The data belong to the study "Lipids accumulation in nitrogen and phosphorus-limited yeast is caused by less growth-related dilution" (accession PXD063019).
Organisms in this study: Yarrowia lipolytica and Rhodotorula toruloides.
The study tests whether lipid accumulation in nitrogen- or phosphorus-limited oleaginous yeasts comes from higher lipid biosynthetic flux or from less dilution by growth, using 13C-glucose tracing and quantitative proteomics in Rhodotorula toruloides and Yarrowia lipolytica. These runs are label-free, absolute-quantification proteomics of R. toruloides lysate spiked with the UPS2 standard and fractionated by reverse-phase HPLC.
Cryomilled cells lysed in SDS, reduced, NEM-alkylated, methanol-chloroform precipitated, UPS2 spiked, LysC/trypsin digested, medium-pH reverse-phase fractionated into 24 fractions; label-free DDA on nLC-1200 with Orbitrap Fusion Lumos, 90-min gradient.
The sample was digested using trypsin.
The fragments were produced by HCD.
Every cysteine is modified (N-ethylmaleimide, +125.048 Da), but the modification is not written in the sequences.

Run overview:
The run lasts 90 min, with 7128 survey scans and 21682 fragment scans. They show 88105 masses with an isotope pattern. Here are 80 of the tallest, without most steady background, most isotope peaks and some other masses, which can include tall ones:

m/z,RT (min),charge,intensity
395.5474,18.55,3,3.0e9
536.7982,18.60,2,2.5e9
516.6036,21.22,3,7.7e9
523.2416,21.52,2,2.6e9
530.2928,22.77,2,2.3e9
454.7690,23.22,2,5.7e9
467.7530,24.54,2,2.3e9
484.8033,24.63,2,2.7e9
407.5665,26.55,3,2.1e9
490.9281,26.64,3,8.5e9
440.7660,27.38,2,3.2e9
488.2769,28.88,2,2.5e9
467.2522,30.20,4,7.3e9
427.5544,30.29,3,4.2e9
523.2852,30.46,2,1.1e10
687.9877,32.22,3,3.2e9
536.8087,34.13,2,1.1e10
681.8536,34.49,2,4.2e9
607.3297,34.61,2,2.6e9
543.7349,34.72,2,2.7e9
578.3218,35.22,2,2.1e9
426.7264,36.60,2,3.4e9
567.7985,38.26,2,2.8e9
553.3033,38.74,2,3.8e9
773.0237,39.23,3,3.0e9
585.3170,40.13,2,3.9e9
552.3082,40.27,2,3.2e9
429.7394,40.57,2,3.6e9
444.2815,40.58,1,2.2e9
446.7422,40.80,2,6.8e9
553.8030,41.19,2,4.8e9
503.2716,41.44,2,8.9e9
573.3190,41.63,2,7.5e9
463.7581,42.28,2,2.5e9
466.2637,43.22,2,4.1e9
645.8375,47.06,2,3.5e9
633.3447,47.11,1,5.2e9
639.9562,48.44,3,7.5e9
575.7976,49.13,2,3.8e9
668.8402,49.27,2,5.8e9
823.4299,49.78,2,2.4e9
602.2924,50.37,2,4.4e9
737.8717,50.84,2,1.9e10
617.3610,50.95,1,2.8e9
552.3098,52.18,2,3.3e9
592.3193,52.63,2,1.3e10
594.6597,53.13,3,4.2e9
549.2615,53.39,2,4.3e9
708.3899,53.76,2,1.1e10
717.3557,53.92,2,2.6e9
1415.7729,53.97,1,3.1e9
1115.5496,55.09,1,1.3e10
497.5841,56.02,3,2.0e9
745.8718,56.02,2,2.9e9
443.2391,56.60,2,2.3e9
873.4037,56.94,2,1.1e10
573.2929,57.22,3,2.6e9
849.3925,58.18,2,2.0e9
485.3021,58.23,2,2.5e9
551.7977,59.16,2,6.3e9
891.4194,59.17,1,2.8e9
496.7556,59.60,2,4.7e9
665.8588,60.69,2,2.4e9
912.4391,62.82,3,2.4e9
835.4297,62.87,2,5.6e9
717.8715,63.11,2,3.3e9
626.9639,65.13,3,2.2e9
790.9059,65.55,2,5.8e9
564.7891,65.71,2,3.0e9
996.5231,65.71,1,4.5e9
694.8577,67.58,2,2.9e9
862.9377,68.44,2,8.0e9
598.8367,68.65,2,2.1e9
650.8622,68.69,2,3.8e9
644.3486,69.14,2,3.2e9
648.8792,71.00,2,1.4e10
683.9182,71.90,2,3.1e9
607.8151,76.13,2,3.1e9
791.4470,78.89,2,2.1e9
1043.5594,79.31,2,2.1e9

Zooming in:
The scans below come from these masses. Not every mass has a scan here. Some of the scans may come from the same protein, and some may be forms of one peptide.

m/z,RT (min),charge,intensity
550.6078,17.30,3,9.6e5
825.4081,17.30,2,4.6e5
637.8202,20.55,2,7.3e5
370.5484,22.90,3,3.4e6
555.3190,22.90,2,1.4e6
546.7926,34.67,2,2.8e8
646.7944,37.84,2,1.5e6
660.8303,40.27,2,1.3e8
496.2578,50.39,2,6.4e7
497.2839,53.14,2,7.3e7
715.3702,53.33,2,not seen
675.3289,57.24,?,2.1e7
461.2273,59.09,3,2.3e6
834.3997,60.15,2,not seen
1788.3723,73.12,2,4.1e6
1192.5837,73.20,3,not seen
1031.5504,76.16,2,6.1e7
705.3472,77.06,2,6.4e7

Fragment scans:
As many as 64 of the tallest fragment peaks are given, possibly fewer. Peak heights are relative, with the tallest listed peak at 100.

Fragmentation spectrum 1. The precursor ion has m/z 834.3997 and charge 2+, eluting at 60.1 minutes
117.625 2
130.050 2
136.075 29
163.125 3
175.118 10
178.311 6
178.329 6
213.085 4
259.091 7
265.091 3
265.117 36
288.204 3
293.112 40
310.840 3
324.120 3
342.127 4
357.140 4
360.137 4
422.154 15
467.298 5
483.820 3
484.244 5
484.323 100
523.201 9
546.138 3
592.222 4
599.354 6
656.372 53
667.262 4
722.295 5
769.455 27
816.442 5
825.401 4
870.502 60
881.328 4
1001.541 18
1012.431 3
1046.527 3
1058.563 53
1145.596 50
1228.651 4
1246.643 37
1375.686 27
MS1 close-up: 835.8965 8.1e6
Assigned peaks: 136.08 imm(Y) | 175.12 y1 | 213.09 internal-DP | 259.09 internal-EE | 265.12 a2 | 288.20 y2 | 293.11 b2 | 342.13 internal-EET-H2O | 360.14 internal-EET | 422.15 b3 | 467.30 y4-NH3 | 484.32 y4 | 523.20 b4 | 592.22 b5-H2O | 599.35 y5 | 656.37 y6 | 667.26 b6 | 769.46 y7 | 825.40 precursor-H2O^2+ | 870.50 y8 | 881.33 b8-H2O | 1001.54 y9 | 1012.43 b9 | 1058.56 y10 | 1145.60 y11 | 1246.64 y12 | 1375.69 y13
Sequence: YEETSGMTIGDPVLR (99%)
Protein: V-type proton ATPase catalytic subunit A (FGENESH: predicted gene_7.230, A0A0K3CE16)

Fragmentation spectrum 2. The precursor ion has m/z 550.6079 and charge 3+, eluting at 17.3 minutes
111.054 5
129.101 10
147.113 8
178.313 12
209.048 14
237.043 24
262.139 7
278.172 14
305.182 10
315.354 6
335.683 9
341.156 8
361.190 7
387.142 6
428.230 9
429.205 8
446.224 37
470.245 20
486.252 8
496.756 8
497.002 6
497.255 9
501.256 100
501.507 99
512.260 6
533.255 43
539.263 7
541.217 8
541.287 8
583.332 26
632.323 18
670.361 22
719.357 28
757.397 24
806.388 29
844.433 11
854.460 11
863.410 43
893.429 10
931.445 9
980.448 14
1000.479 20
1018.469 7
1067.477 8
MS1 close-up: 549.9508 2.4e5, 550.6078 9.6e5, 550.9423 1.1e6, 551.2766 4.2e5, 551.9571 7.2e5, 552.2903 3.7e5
Assigned peaks: 129.10 y1-H2O | 147.11 y1 | 262.14 y2 | 335.68 b6^2+ | 446.22 y4 | 470.25 b4 | 533.26 y5 | 583.33 b5 | 632.32 y6 | 670.36 b6 | 719.36 y7 | 757.40 b7 | 806.39 y8 | 844.43 b8 | 893.43 y9 | 931.45 b9 | 980.45 y10 | 1000.48 b10-H2O | 1067.48 y11
Sequence: ARQNLSSSSSVSPSDK (99%)
Protein: Cyclopropane-fatty-acyl-phospholipid synthase (FGENESH: predicted gene_4.199, A0A0K3CDA0)

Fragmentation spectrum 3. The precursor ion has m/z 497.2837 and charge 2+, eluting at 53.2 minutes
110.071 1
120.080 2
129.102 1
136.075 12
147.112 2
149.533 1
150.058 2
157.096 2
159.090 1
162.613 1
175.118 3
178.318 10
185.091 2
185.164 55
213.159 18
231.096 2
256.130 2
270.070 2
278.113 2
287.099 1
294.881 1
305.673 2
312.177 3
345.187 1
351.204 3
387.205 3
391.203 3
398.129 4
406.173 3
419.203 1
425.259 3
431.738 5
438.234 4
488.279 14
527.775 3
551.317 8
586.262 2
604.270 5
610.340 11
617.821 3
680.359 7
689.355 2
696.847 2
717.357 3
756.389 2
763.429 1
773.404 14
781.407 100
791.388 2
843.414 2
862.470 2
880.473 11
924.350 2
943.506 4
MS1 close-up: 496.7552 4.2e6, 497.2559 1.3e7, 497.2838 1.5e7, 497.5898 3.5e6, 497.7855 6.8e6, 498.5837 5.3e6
Assigned peaks: 120.08 imm(F) | 129.10 y1-H2O | 147.11 y1 | 185.16 a2 | 213.16 b2 | 231.10 internal-TE | 351.20 y3 | 391.20 y7^2+ | 431.74 y8-H2O^2+ | 438.23 y4 | 488.28 precursor-H2O^2+ | 551.32 y5 | 680.36 y6 | 781.41 y7 | 862.47 y8-H2O | 880.47 y8
Sequence: LVTELSGFK (99%)
Protein: Adenylosuccinate lyase (RHTO0S_03e01728g, A0A061AKE8)

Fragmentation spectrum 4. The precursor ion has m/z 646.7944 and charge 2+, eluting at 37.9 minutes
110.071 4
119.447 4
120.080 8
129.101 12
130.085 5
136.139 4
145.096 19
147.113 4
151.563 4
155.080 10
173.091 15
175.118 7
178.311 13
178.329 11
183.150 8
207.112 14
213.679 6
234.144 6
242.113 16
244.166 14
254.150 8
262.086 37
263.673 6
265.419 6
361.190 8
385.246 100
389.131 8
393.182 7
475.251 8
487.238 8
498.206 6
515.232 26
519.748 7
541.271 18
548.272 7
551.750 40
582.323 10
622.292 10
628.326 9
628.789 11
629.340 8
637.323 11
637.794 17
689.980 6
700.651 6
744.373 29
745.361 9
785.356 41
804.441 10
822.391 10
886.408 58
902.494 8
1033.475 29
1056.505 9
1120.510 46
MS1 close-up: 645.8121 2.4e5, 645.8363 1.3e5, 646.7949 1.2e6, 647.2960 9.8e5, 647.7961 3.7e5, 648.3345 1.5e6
Assigned peaks: 120.08 imm(F) | 130.09 y1-NH3 | 145.10 a2 | 147.11 y1 | 155.08 b2-H2O | 173.09 b2 | 242.11 b3-H2O | 393.18 y6^2+ | 475.25 y4 | 551.75 y9-H2O^2+ | 622.29 y5 | 637.79 precursor-H2O^2+ | 785.36 y6 | 886.41 y7 | 1033.48 y8 | 1056.51 y9-CH4SO | 1120.51 y9
Sequence: ATSFTYM(+15.99)VNDK (99%)
Protein: Glycerophosphocholine acyltransferase 1 (AAT19DRAFT_10407, A0A2T0A0M8)

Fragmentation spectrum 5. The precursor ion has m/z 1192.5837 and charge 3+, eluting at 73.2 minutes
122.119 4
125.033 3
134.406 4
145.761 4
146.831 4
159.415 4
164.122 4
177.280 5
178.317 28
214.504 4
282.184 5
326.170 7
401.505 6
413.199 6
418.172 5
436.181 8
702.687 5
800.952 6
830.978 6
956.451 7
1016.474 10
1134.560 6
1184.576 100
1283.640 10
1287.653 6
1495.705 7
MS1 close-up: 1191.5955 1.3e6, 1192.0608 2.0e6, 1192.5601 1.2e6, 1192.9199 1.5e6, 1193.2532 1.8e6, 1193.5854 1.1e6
Assigned peaks: 326.17 internal-DPL | 413.20 internal-PISD | 418.17 b4-H2O | 436.18 b4 | 956.45 b9 | 1016.47 y10 | 1184.58 y12 | 1283.64 y13
Sequence: YASNPPPQTPAASTTPISDPLDAVPAPTEGDAEAVK (60%)
Protein: Glycerophosphocholine acyltransferase 1 (AAT19DRAFT_10407, A0A2T0A0M8), if the peptide is right

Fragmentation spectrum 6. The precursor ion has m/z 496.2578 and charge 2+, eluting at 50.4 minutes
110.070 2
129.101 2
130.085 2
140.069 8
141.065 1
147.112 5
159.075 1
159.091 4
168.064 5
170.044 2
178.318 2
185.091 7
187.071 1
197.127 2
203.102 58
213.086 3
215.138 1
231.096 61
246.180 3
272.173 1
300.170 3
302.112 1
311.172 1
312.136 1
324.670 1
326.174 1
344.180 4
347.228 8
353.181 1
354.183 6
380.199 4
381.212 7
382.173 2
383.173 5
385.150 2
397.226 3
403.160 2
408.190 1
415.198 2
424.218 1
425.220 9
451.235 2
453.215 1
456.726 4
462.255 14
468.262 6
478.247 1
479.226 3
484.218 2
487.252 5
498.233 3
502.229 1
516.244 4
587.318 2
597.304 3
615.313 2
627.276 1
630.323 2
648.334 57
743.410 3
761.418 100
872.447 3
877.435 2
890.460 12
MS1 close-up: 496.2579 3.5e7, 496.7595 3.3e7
Assigned peaks: 129.10 y1-H2O | 130.09 y1-NH3 | 147.11 y1 | 159.09 imm(W) | 203.10 a2 | 213.09 b2-H2O | 231.10 b2 | 246.18 y2 | 272.17 internal-IW-CO | 300.17 internal-IW | 302.11 internal-WD | 324.67 y5^2+ | 326.17 b3-H2O | 344.18 b3 | 347.23 y3 | 381.21 y6^2+ | 385.15 internal-WDT-H2O | 403.16 internal-WDT | 415.20 internal-IWD | 462.26 y4 | 487.25 precursor-H2O^2+ | 502.23 internal-WDTV | 516.24 internal-IWDT | 627.28 b5-H2O | 630.32 y5-H2O | 648.33 y5 | 743.41 y6-H2O | 761.42 y6 | 872.45 y7-H2O | 890.46 y7
Sequence: TEIWDTVK (99%)
Protein: Dimethylaniline monooxygenase (Rt10032_c08g3579, A0A511KGT4)

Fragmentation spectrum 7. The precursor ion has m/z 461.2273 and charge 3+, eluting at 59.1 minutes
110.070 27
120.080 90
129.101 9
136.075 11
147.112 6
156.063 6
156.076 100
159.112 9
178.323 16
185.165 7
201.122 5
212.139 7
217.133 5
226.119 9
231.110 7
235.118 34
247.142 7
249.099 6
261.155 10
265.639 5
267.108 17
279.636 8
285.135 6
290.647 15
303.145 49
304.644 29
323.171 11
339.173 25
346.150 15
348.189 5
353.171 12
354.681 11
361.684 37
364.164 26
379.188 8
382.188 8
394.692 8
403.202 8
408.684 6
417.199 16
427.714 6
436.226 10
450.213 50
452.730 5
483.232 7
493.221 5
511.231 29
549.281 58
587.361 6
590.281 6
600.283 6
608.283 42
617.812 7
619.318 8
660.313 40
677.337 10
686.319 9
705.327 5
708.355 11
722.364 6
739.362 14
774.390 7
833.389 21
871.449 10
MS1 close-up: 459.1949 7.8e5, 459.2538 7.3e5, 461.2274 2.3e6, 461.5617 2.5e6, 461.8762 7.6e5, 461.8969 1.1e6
Assigned peaks: 110.07 imm(H) | 120.08 imm(F) | 156.08 y1 | 217.13 a2 | 226.12 internal-PQ | 235.12 internal-PH | 247.14 internal-VF | 249.10 internal-HE-H2O | 267.11 internal-HE | 285.14 y2-H2O | 303.15 y2 | 304.64 b5^2+ | 323.17 internal-PPQ | 339.17 y5^2+ | 346.15 internal-PHE-H2O | 353.17 b6^2+ | 364.16 internal-PHE | 379.19 y6-NH3^2+ | 382.19 b3 | 408.68 b7-NH3^2+ | 417.20 b7^2+ | 427.71 y7-NH3^2+ | 436.23 y7^2+ | 450.21 y3 | 483.23 a4 | 493.22 b4-H2O | 511.23 b4 | 549.28 y4 | 590.28 b5-H2O | 608.28 b5 | 617.81 y10^2+ | 660.31 y5-NH3 | 677.34 y5 | 705.33 b6 | 774.39 y6 | 833.39 b7 | 871.45 y7
Sequence: FPHEPPQVFFH (99%)
Protein: methylisocitrate lyase (FGENESH: predicted gene_5.362, A0A0K3CIB4)

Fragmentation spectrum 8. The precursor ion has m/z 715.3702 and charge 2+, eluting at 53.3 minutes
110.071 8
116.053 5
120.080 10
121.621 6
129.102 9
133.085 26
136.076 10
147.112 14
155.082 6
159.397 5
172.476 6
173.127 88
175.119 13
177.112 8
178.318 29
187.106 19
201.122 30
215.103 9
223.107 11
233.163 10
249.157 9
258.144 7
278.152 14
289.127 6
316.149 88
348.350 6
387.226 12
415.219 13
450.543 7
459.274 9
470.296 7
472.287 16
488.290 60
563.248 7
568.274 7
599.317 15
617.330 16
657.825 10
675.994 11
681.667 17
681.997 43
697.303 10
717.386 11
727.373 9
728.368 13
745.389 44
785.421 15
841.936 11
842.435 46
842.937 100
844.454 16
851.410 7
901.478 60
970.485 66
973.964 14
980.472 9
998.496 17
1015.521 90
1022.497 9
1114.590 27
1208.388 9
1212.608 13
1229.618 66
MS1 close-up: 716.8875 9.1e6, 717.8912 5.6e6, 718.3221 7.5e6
Assigned peaks: 129.10 y1-H2O | 147.11 y1 | 173.13 a2 | 187.11 internal-DV-CO | 201.12 b2 | 215.10 internal-DV | 278.15 y2 | 316.15 b3 | 387.23 a4 | 415.22 b4 | 488.29 y4 | 568.27 b6-H2O | 599.32 y5-H2O | 617.33 y5 | 727.37 y6-H2O | 728.37 y6-NH3 | 745.39 y6 | 844.45 y7 | 901.48 y8 | 998.50 y9-NH3 | 1015.52 y9 | 1114.59 y10 | 1229.62 y11
Sequence: SIDVNGVQEPIMK (99%)
Protein: V-type proton ATPase catalytic subunit A (FGENESH: predicted gene_7.230, A0A0K3CE16)

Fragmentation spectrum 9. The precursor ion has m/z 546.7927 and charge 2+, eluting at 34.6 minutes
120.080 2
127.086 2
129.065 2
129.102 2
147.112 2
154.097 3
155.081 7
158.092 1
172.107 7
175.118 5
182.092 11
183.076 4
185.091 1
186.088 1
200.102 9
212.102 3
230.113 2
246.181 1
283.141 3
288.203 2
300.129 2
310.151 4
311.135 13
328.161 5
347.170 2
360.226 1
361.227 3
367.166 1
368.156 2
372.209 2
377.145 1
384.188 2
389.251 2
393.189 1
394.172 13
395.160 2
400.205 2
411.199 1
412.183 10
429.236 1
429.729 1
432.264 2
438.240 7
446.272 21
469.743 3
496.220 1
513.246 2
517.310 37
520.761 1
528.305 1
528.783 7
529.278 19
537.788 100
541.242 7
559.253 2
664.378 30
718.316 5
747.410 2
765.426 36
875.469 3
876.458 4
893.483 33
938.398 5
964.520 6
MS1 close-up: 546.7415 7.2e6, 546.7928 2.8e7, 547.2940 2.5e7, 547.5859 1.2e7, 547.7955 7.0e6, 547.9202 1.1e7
Assigned peaks: 120.08 imm(F) | 129.07 internal-AG | 158.09 y1-NH3 | 172.11 a2 | 175.12 y1 | 182.09 b2-H2O | 183.08 b2-NH3 | 200.10 b2 | 212.10 internal-QT-H2O | 230.11 internal-QT | 288.20 y2 | 310.15 b3-H2O | 311.14 b3-NH3 | 328.16 b3 | 389.25 y3 | 411.20 b4-H2O | 412.18 b4-NH3 | 438.24 y8-H2O^2+ | 446.27 y4 | 517.31 y5 | 537.79 precursor-H2O^2+ | 559.25 b5-NH3 | 664.38 y6 | 747.41 y7-H2O | 765.43 y7 | 875.47 y8-H2O | 876.46 y8-NH3 | 893.48 y8 | 964.52 y9
Sequence: QAQTFAGTIR (99%)
Protein: methylisocitrate lyase (FGENESH: predicted gene_5.362, A0A0K3CIB4)

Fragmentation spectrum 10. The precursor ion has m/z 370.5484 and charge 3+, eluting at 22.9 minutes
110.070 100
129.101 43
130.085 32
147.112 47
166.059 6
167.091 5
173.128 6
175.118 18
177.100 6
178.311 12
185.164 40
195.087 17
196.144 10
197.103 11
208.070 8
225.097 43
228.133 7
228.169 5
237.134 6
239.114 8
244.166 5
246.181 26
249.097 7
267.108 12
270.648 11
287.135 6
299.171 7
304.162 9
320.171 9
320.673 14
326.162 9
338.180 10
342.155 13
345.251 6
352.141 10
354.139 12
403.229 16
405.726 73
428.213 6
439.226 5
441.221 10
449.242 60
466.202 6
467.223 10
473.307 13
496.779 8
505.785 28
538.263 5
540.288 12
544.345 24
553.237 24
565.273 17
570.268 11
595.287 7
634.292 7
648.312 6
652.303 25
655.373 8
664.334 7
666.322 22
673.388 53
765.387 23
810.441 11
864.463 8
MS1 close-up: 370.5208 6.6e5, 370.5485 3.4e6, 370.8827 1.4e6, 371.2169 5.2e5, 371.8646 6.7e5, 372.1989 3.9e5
Assigned peaks: 110.07 imm(H) | 129.10 y1-H2O | 130.09 y1-NH3 | 147.11 y1 | 173.13 y3^2+ | 185.16 a2 | 197.10 internal-SH-CO | 225.10 internal-SH | 228.13 internal-GAV | 228.17 y2-H2O | 239.11 internal-HE-CO | 246.18 y2 | 249.10 internal-HE-H2O | 267.11 internal-HE | 299.17 internal-AGAV | 320.17 internal-LSH-H2O | 338.18 internal-LSH | 345.25 y3 | 354.14 internal-SHE | 405.73 y8^2+ | 449.24 y9^2+ | 467.22 internal-LSHE | 473.31 y5 | 496.78 y10-H2O^2+ | 505.79 y10^2+ | 544.35 y6 | 655.37 y7-H2O | 673.39 y7 | 765.39 b8 | 810.44 y8 | 864.46 b9
Sequence: VLSHEAGAVVK (99%)
Protein: Adenylosuccinate lyase (RHTO0S_03e01728g, A0A061AKE8)

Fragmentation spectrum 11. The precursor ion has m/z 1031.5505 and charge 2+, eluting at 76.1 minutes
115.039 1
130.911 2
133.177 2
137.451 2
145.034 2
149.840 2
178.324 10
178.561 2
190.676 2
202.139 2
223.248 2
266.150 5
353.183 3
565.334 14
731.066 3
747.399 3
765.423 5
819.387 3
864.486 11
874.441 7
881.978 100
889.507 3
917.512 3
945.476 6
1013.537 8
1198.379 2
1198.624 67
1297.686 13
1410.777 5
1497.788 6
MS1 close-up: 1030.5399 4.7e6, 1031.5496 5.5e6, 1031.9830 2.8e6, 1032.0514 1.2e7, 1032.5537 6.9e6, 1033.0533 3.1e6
Assigned peaks: 266.15 internal-APP | 353.18 internal-PPAS | 565.33 internal-PPASLV | 747.40 b8-H2O | 765.42 b8 | 864.49 b9 | 874.44 y8 | 881.98 y18^2+ | 917.51 y19^2+ | 945.48 y9 | 1198.62 y12 | 1297.69 y13 | 1410.78 y14 | 1497.79 y15
Sequence: DLAPPASLVPGVAPSPAPSYR (90%)
Protein: Uncharacterized protein (FGENESH: predicted gene_2.660, A0A0K3CAR1)

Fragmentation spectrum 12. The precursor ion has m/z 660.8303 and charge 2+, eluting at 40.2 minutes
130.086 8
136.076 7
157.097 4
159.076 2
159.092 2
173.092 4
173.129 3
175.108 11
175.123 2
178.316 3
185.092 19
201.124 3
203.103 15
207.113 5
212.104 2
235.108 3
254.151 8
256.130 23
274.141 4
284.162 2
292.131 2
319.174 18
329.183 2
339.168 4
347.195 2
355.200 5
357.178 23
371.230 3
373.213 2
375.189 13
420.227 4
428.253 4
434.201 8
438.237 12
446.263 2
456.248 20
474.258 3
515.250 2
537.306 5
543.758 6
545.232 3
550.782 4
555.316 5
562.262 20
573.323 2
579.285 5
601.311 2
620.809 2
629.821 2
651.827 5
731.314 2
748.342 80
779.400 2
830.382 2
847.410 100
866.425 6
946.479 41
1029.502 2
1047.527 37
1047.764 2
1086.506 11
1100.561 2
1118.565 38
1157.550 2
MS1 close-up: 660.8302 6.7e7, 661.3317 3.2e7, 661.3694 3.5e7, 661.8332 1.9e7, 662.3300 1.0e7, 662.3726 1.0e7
Assigned peaks: 159.09 imm(W) | 173.09 internal-TA | 173.13 internal-TV-CO | 175.11 a2 | 185.09 b2-H2O | 201.12 internal-TV | 203.10 b2 | 256.13 b3-H2O | 274.14 b3 | 319.17 y3 | 347.20 a4 | 357.18 b4-H2O | 371.23 internal-ATVV | 373.21 internal-TATV | 375.19 b4 | 434.20 y4 | 446.26 a5 | 456.25 b5-H2O | 474.26 b5 | 545.23 y5-NH3 | 550.78 y10-H2O^2+ | 555.32 b6-H2O | 562.26 y5 | 573.32 b6 | 651.83 precursor-H2O^2+ | 731.31 y6-NH3 | 748.34 y6 | 830.38 y7-NH3 | 847.41 y7 | 946.48 y8 | 1047.53 y9 | 1100.56 y10-H2O | 1118.57 y10
Sequence: TTATVVWQDGSR (99%)
Protein: methylisocitrate lyase (FGENESH: predicted gene_5.362, A0A0K3CIB4)
Looks chimeric with: YAGYSTCFRK/2 at m/z 660.80, with 235.11 b2 | 292.13 b3 | 866.43 y6 | 1086.51 y8 | 1157.55 y9

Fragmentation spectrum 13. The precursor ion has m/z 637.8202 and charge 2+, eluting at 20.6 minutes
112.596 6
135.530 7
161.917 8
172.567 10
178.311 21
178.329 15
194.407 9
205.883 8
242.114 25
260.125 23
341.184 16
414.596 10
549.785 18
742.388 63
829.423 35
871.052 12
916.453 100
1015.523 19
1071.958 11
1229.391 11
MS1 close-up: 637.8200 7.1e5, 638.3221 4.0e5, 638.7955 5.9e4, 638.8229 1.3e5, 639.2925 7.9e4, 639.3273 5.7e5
Assigned peaks: 242.11 b3-H2O | 260.13 b3 | 341.18 b4-H2O | 549.79 y11-H2O^2+ | 742.39 y7 | 829.42 y8 | 916.45 y9 | 1015.52 y10
Sequence: SATVSSPNTPASR (90%)
Protein: ubiquitinyl hydrolase 1 (FGENESH: predicted gene_1.589, A0A0K3C7C3)

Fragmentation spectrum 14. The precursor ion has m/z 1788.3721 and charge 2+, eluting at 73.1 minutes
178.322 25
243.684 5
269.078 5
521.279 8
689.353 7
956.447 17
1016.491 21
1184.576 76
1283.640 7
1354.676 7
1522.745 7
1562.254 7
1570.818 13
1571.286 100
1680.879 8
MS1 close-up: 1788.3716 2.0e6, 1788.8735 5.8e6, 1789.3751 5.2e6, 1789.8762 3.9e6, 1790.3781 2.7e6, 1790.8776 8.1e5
Assigned peaks: 689.35 y7 | 956.45 b9 | 1016.49 y10 | 1184.58 y12 | 1283.64 y13 | 1354.68 y14 | 1562.25 y32-NH3^2+
Sequence: YASNPPPQTPAASTTPISDPLDAVPAPTEGDAEAVK (60%)
Protein: Glycerophosphocholine acyltransferase 1 (AAT19DRAFT_10407, A0A2T0A0M8), if the peptide is right

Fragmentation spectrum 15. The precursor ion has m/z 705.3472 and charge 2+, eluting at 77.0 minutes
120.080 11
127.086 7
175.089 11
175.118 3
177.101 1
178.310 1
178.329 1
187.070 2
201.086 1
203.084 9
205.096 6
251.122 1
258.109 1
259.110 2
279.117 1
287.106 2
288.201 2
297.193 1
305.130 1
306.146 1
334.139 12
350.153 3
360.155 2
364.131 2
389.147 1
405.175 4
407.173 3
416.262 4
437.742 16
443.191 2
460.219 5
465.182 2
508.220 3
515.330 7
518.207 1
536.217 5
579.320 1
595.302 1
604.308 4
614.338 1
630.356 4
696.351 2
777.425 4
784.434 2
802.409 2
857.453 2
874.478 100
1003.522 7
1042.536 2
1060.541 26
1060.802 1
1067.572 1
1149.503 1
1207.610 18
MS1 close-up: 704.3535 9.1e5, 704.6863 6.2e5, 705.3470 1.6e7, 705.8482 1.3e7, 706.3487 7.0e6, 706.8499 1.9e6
Assigned peaks: none made
Sequence: unassigned

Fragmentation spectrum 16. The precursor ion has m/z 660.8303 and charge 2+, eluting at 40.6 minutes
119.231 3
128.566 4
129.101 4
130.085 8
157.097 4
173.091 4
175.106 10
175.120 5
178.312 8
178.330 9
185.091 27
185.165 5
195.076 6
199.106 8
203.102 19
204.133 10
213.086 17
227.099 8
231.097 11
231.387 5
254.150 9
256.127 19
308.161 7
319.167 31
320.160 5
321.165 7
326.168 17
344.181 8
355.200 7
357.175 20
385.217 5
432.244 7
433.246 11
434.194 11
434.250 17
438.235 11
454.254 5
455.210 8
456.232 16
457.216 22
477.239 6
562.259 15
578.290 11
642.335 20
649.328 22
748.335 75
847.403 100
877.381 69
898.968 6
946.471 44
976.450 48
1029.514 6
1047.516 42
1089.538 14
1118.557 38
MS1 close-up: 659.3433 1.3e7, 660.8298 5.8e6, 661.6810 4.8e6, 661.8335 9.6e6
Same precursor as scan 12 and at about the same time. Recurring here: scan 12's y3, y4, y5, y6, y7, y8, y9 and y10.
Assigned peaks: 173.09 internal-TA | 175.11 a2 | 175.12 y1 | 185.09 b2-H2O | 203.10 b2 | 256.13 b3-H2O | 319.17 y3 | 357.18 b4-H2O | 434.19 y4 | 562.26 y5 | 748.34 y6 | 847.40 y7 | 946.47 y8 | 1029.51 y9-H2O | 1047.52 y9 | 1118.56 y10
Sequence: TTATVVWQDGSR (99%)
Protein: methylisocitrate lyase (FGENESH: predicted gene_5.362, A0A0K3CIB4)
Looks chimeric with: ETIVCATTNSR/2 at m/z 660.32, with 231.10 b2 | 344.18 b3 | 477.24 y4 | 578.29 y5 | 649.33 y6 | 877.38 y7 | 976.45 y8 | 1089.54 y9

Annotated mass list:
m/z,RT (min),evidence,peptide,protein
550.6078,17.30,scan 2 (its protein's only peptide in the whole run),ARQNLSSSSSVSPSDK,Cyclopropane-fatty-acyl-phospholipid synthase (A0A0K3CDA0) (rests on one peptide)
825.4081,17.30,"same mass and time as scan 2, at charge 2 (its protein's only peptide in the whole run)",ARQNLSSSSSVSPSDK,Cyclopropane-fatty-acyl-phospholipid synthase (A0A0K3CDA0) (rests on one peptide)
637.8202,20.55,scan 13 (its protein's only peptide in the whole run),SATVSSPNTPASR,ubiquitinyl hydrolase 1 (A0A0K3C7C3) (rests on one peptide)
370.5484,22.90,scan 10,VLSHEAGAVVK,Adenylosuccinate lyase (A0A061AKE8)
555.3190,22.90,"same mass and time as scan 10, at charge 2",VLSHEAGAVVK,Adenylosuccinate lyase (A0A061AKE8)
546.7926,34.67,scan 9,QAQTFAGTIR,methylisocitrate lyase (A0A0K3CIB4)
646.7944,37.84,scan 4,ATSFTYM(+15.99)VNDK,Glycerophosphocholine acyltransferase 1 (A0A2T0A0M8)
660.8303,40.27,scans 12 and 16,TTATVVWQDGSR,methylisocitrate lyase (A0A0K3CIB4)
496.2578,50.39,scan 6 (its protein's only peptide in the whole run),TEIWDTVK,Dimethylaniline monooxygenase (A0A511KGT4) (rests on one peptide)
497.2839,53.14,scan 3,LVTELSGFK,Adenylosuccinate lyase (A0A061AKE8)
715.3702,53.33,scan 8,SIDVNGVQEPIMK,V-type proton ATPase catalytic subunit A (A0A0K3CE16)
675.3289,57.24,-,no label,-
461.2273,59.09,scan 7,FPHEPPQVFFH,methylisocitrate lyase (A0A0K3CIB4)
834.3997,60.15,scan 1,YEETSGMTIGDPVLR,V-type proton ATPase catalytic subunit A (A0A0K3CE16)
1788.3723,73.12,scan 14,YASNPPPQTPAASTTPISDPLDAVPAPTEGDAEAVK (uncertain),"Glycerophosphocholine acyltransferase 1 (A0A2T0A0M8), if the peptide is right"
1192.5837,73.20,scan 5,YASNPPPQTPAASTTPISDPLDAVPAPTEGDAEAVK (uncertain),"Glycerophosphocholine acyltransferase 1 (A0A2T0A0M8), if the peptide is right"
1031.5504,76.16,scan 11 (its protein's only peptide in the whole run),DLAPPASLVPGVAPSPAPSYR,Uncharacterized protein (A0A0K3CAR1) (rests on one peptide)
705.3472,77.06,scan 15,no label,-

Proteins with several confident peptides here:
- Scans 1 and 8: 2 peptides of V-type proton ATPase catalytic subunit A (FGENESH: predicted gene_7.230, A0A0K3CE16). These scans cover residues 72-86 and 300-312 of its 631 residues.
- Scans 3 and 10: 2 peptides of Adenylosuccinate lyase (RHTO0S_03e01728g, A0A061AKE8). These scans cover residues 221-229 and 401-411 of its 482 residues.
- Scans 7, 9, 12 and 16: 3 peptides of methylisocitrate lyase (FGENESH: predicted gene_5.362, A0A0K3CIB4). These scans cover residues 307-318, 726-736 and 1347-1356 of its 1481 residues.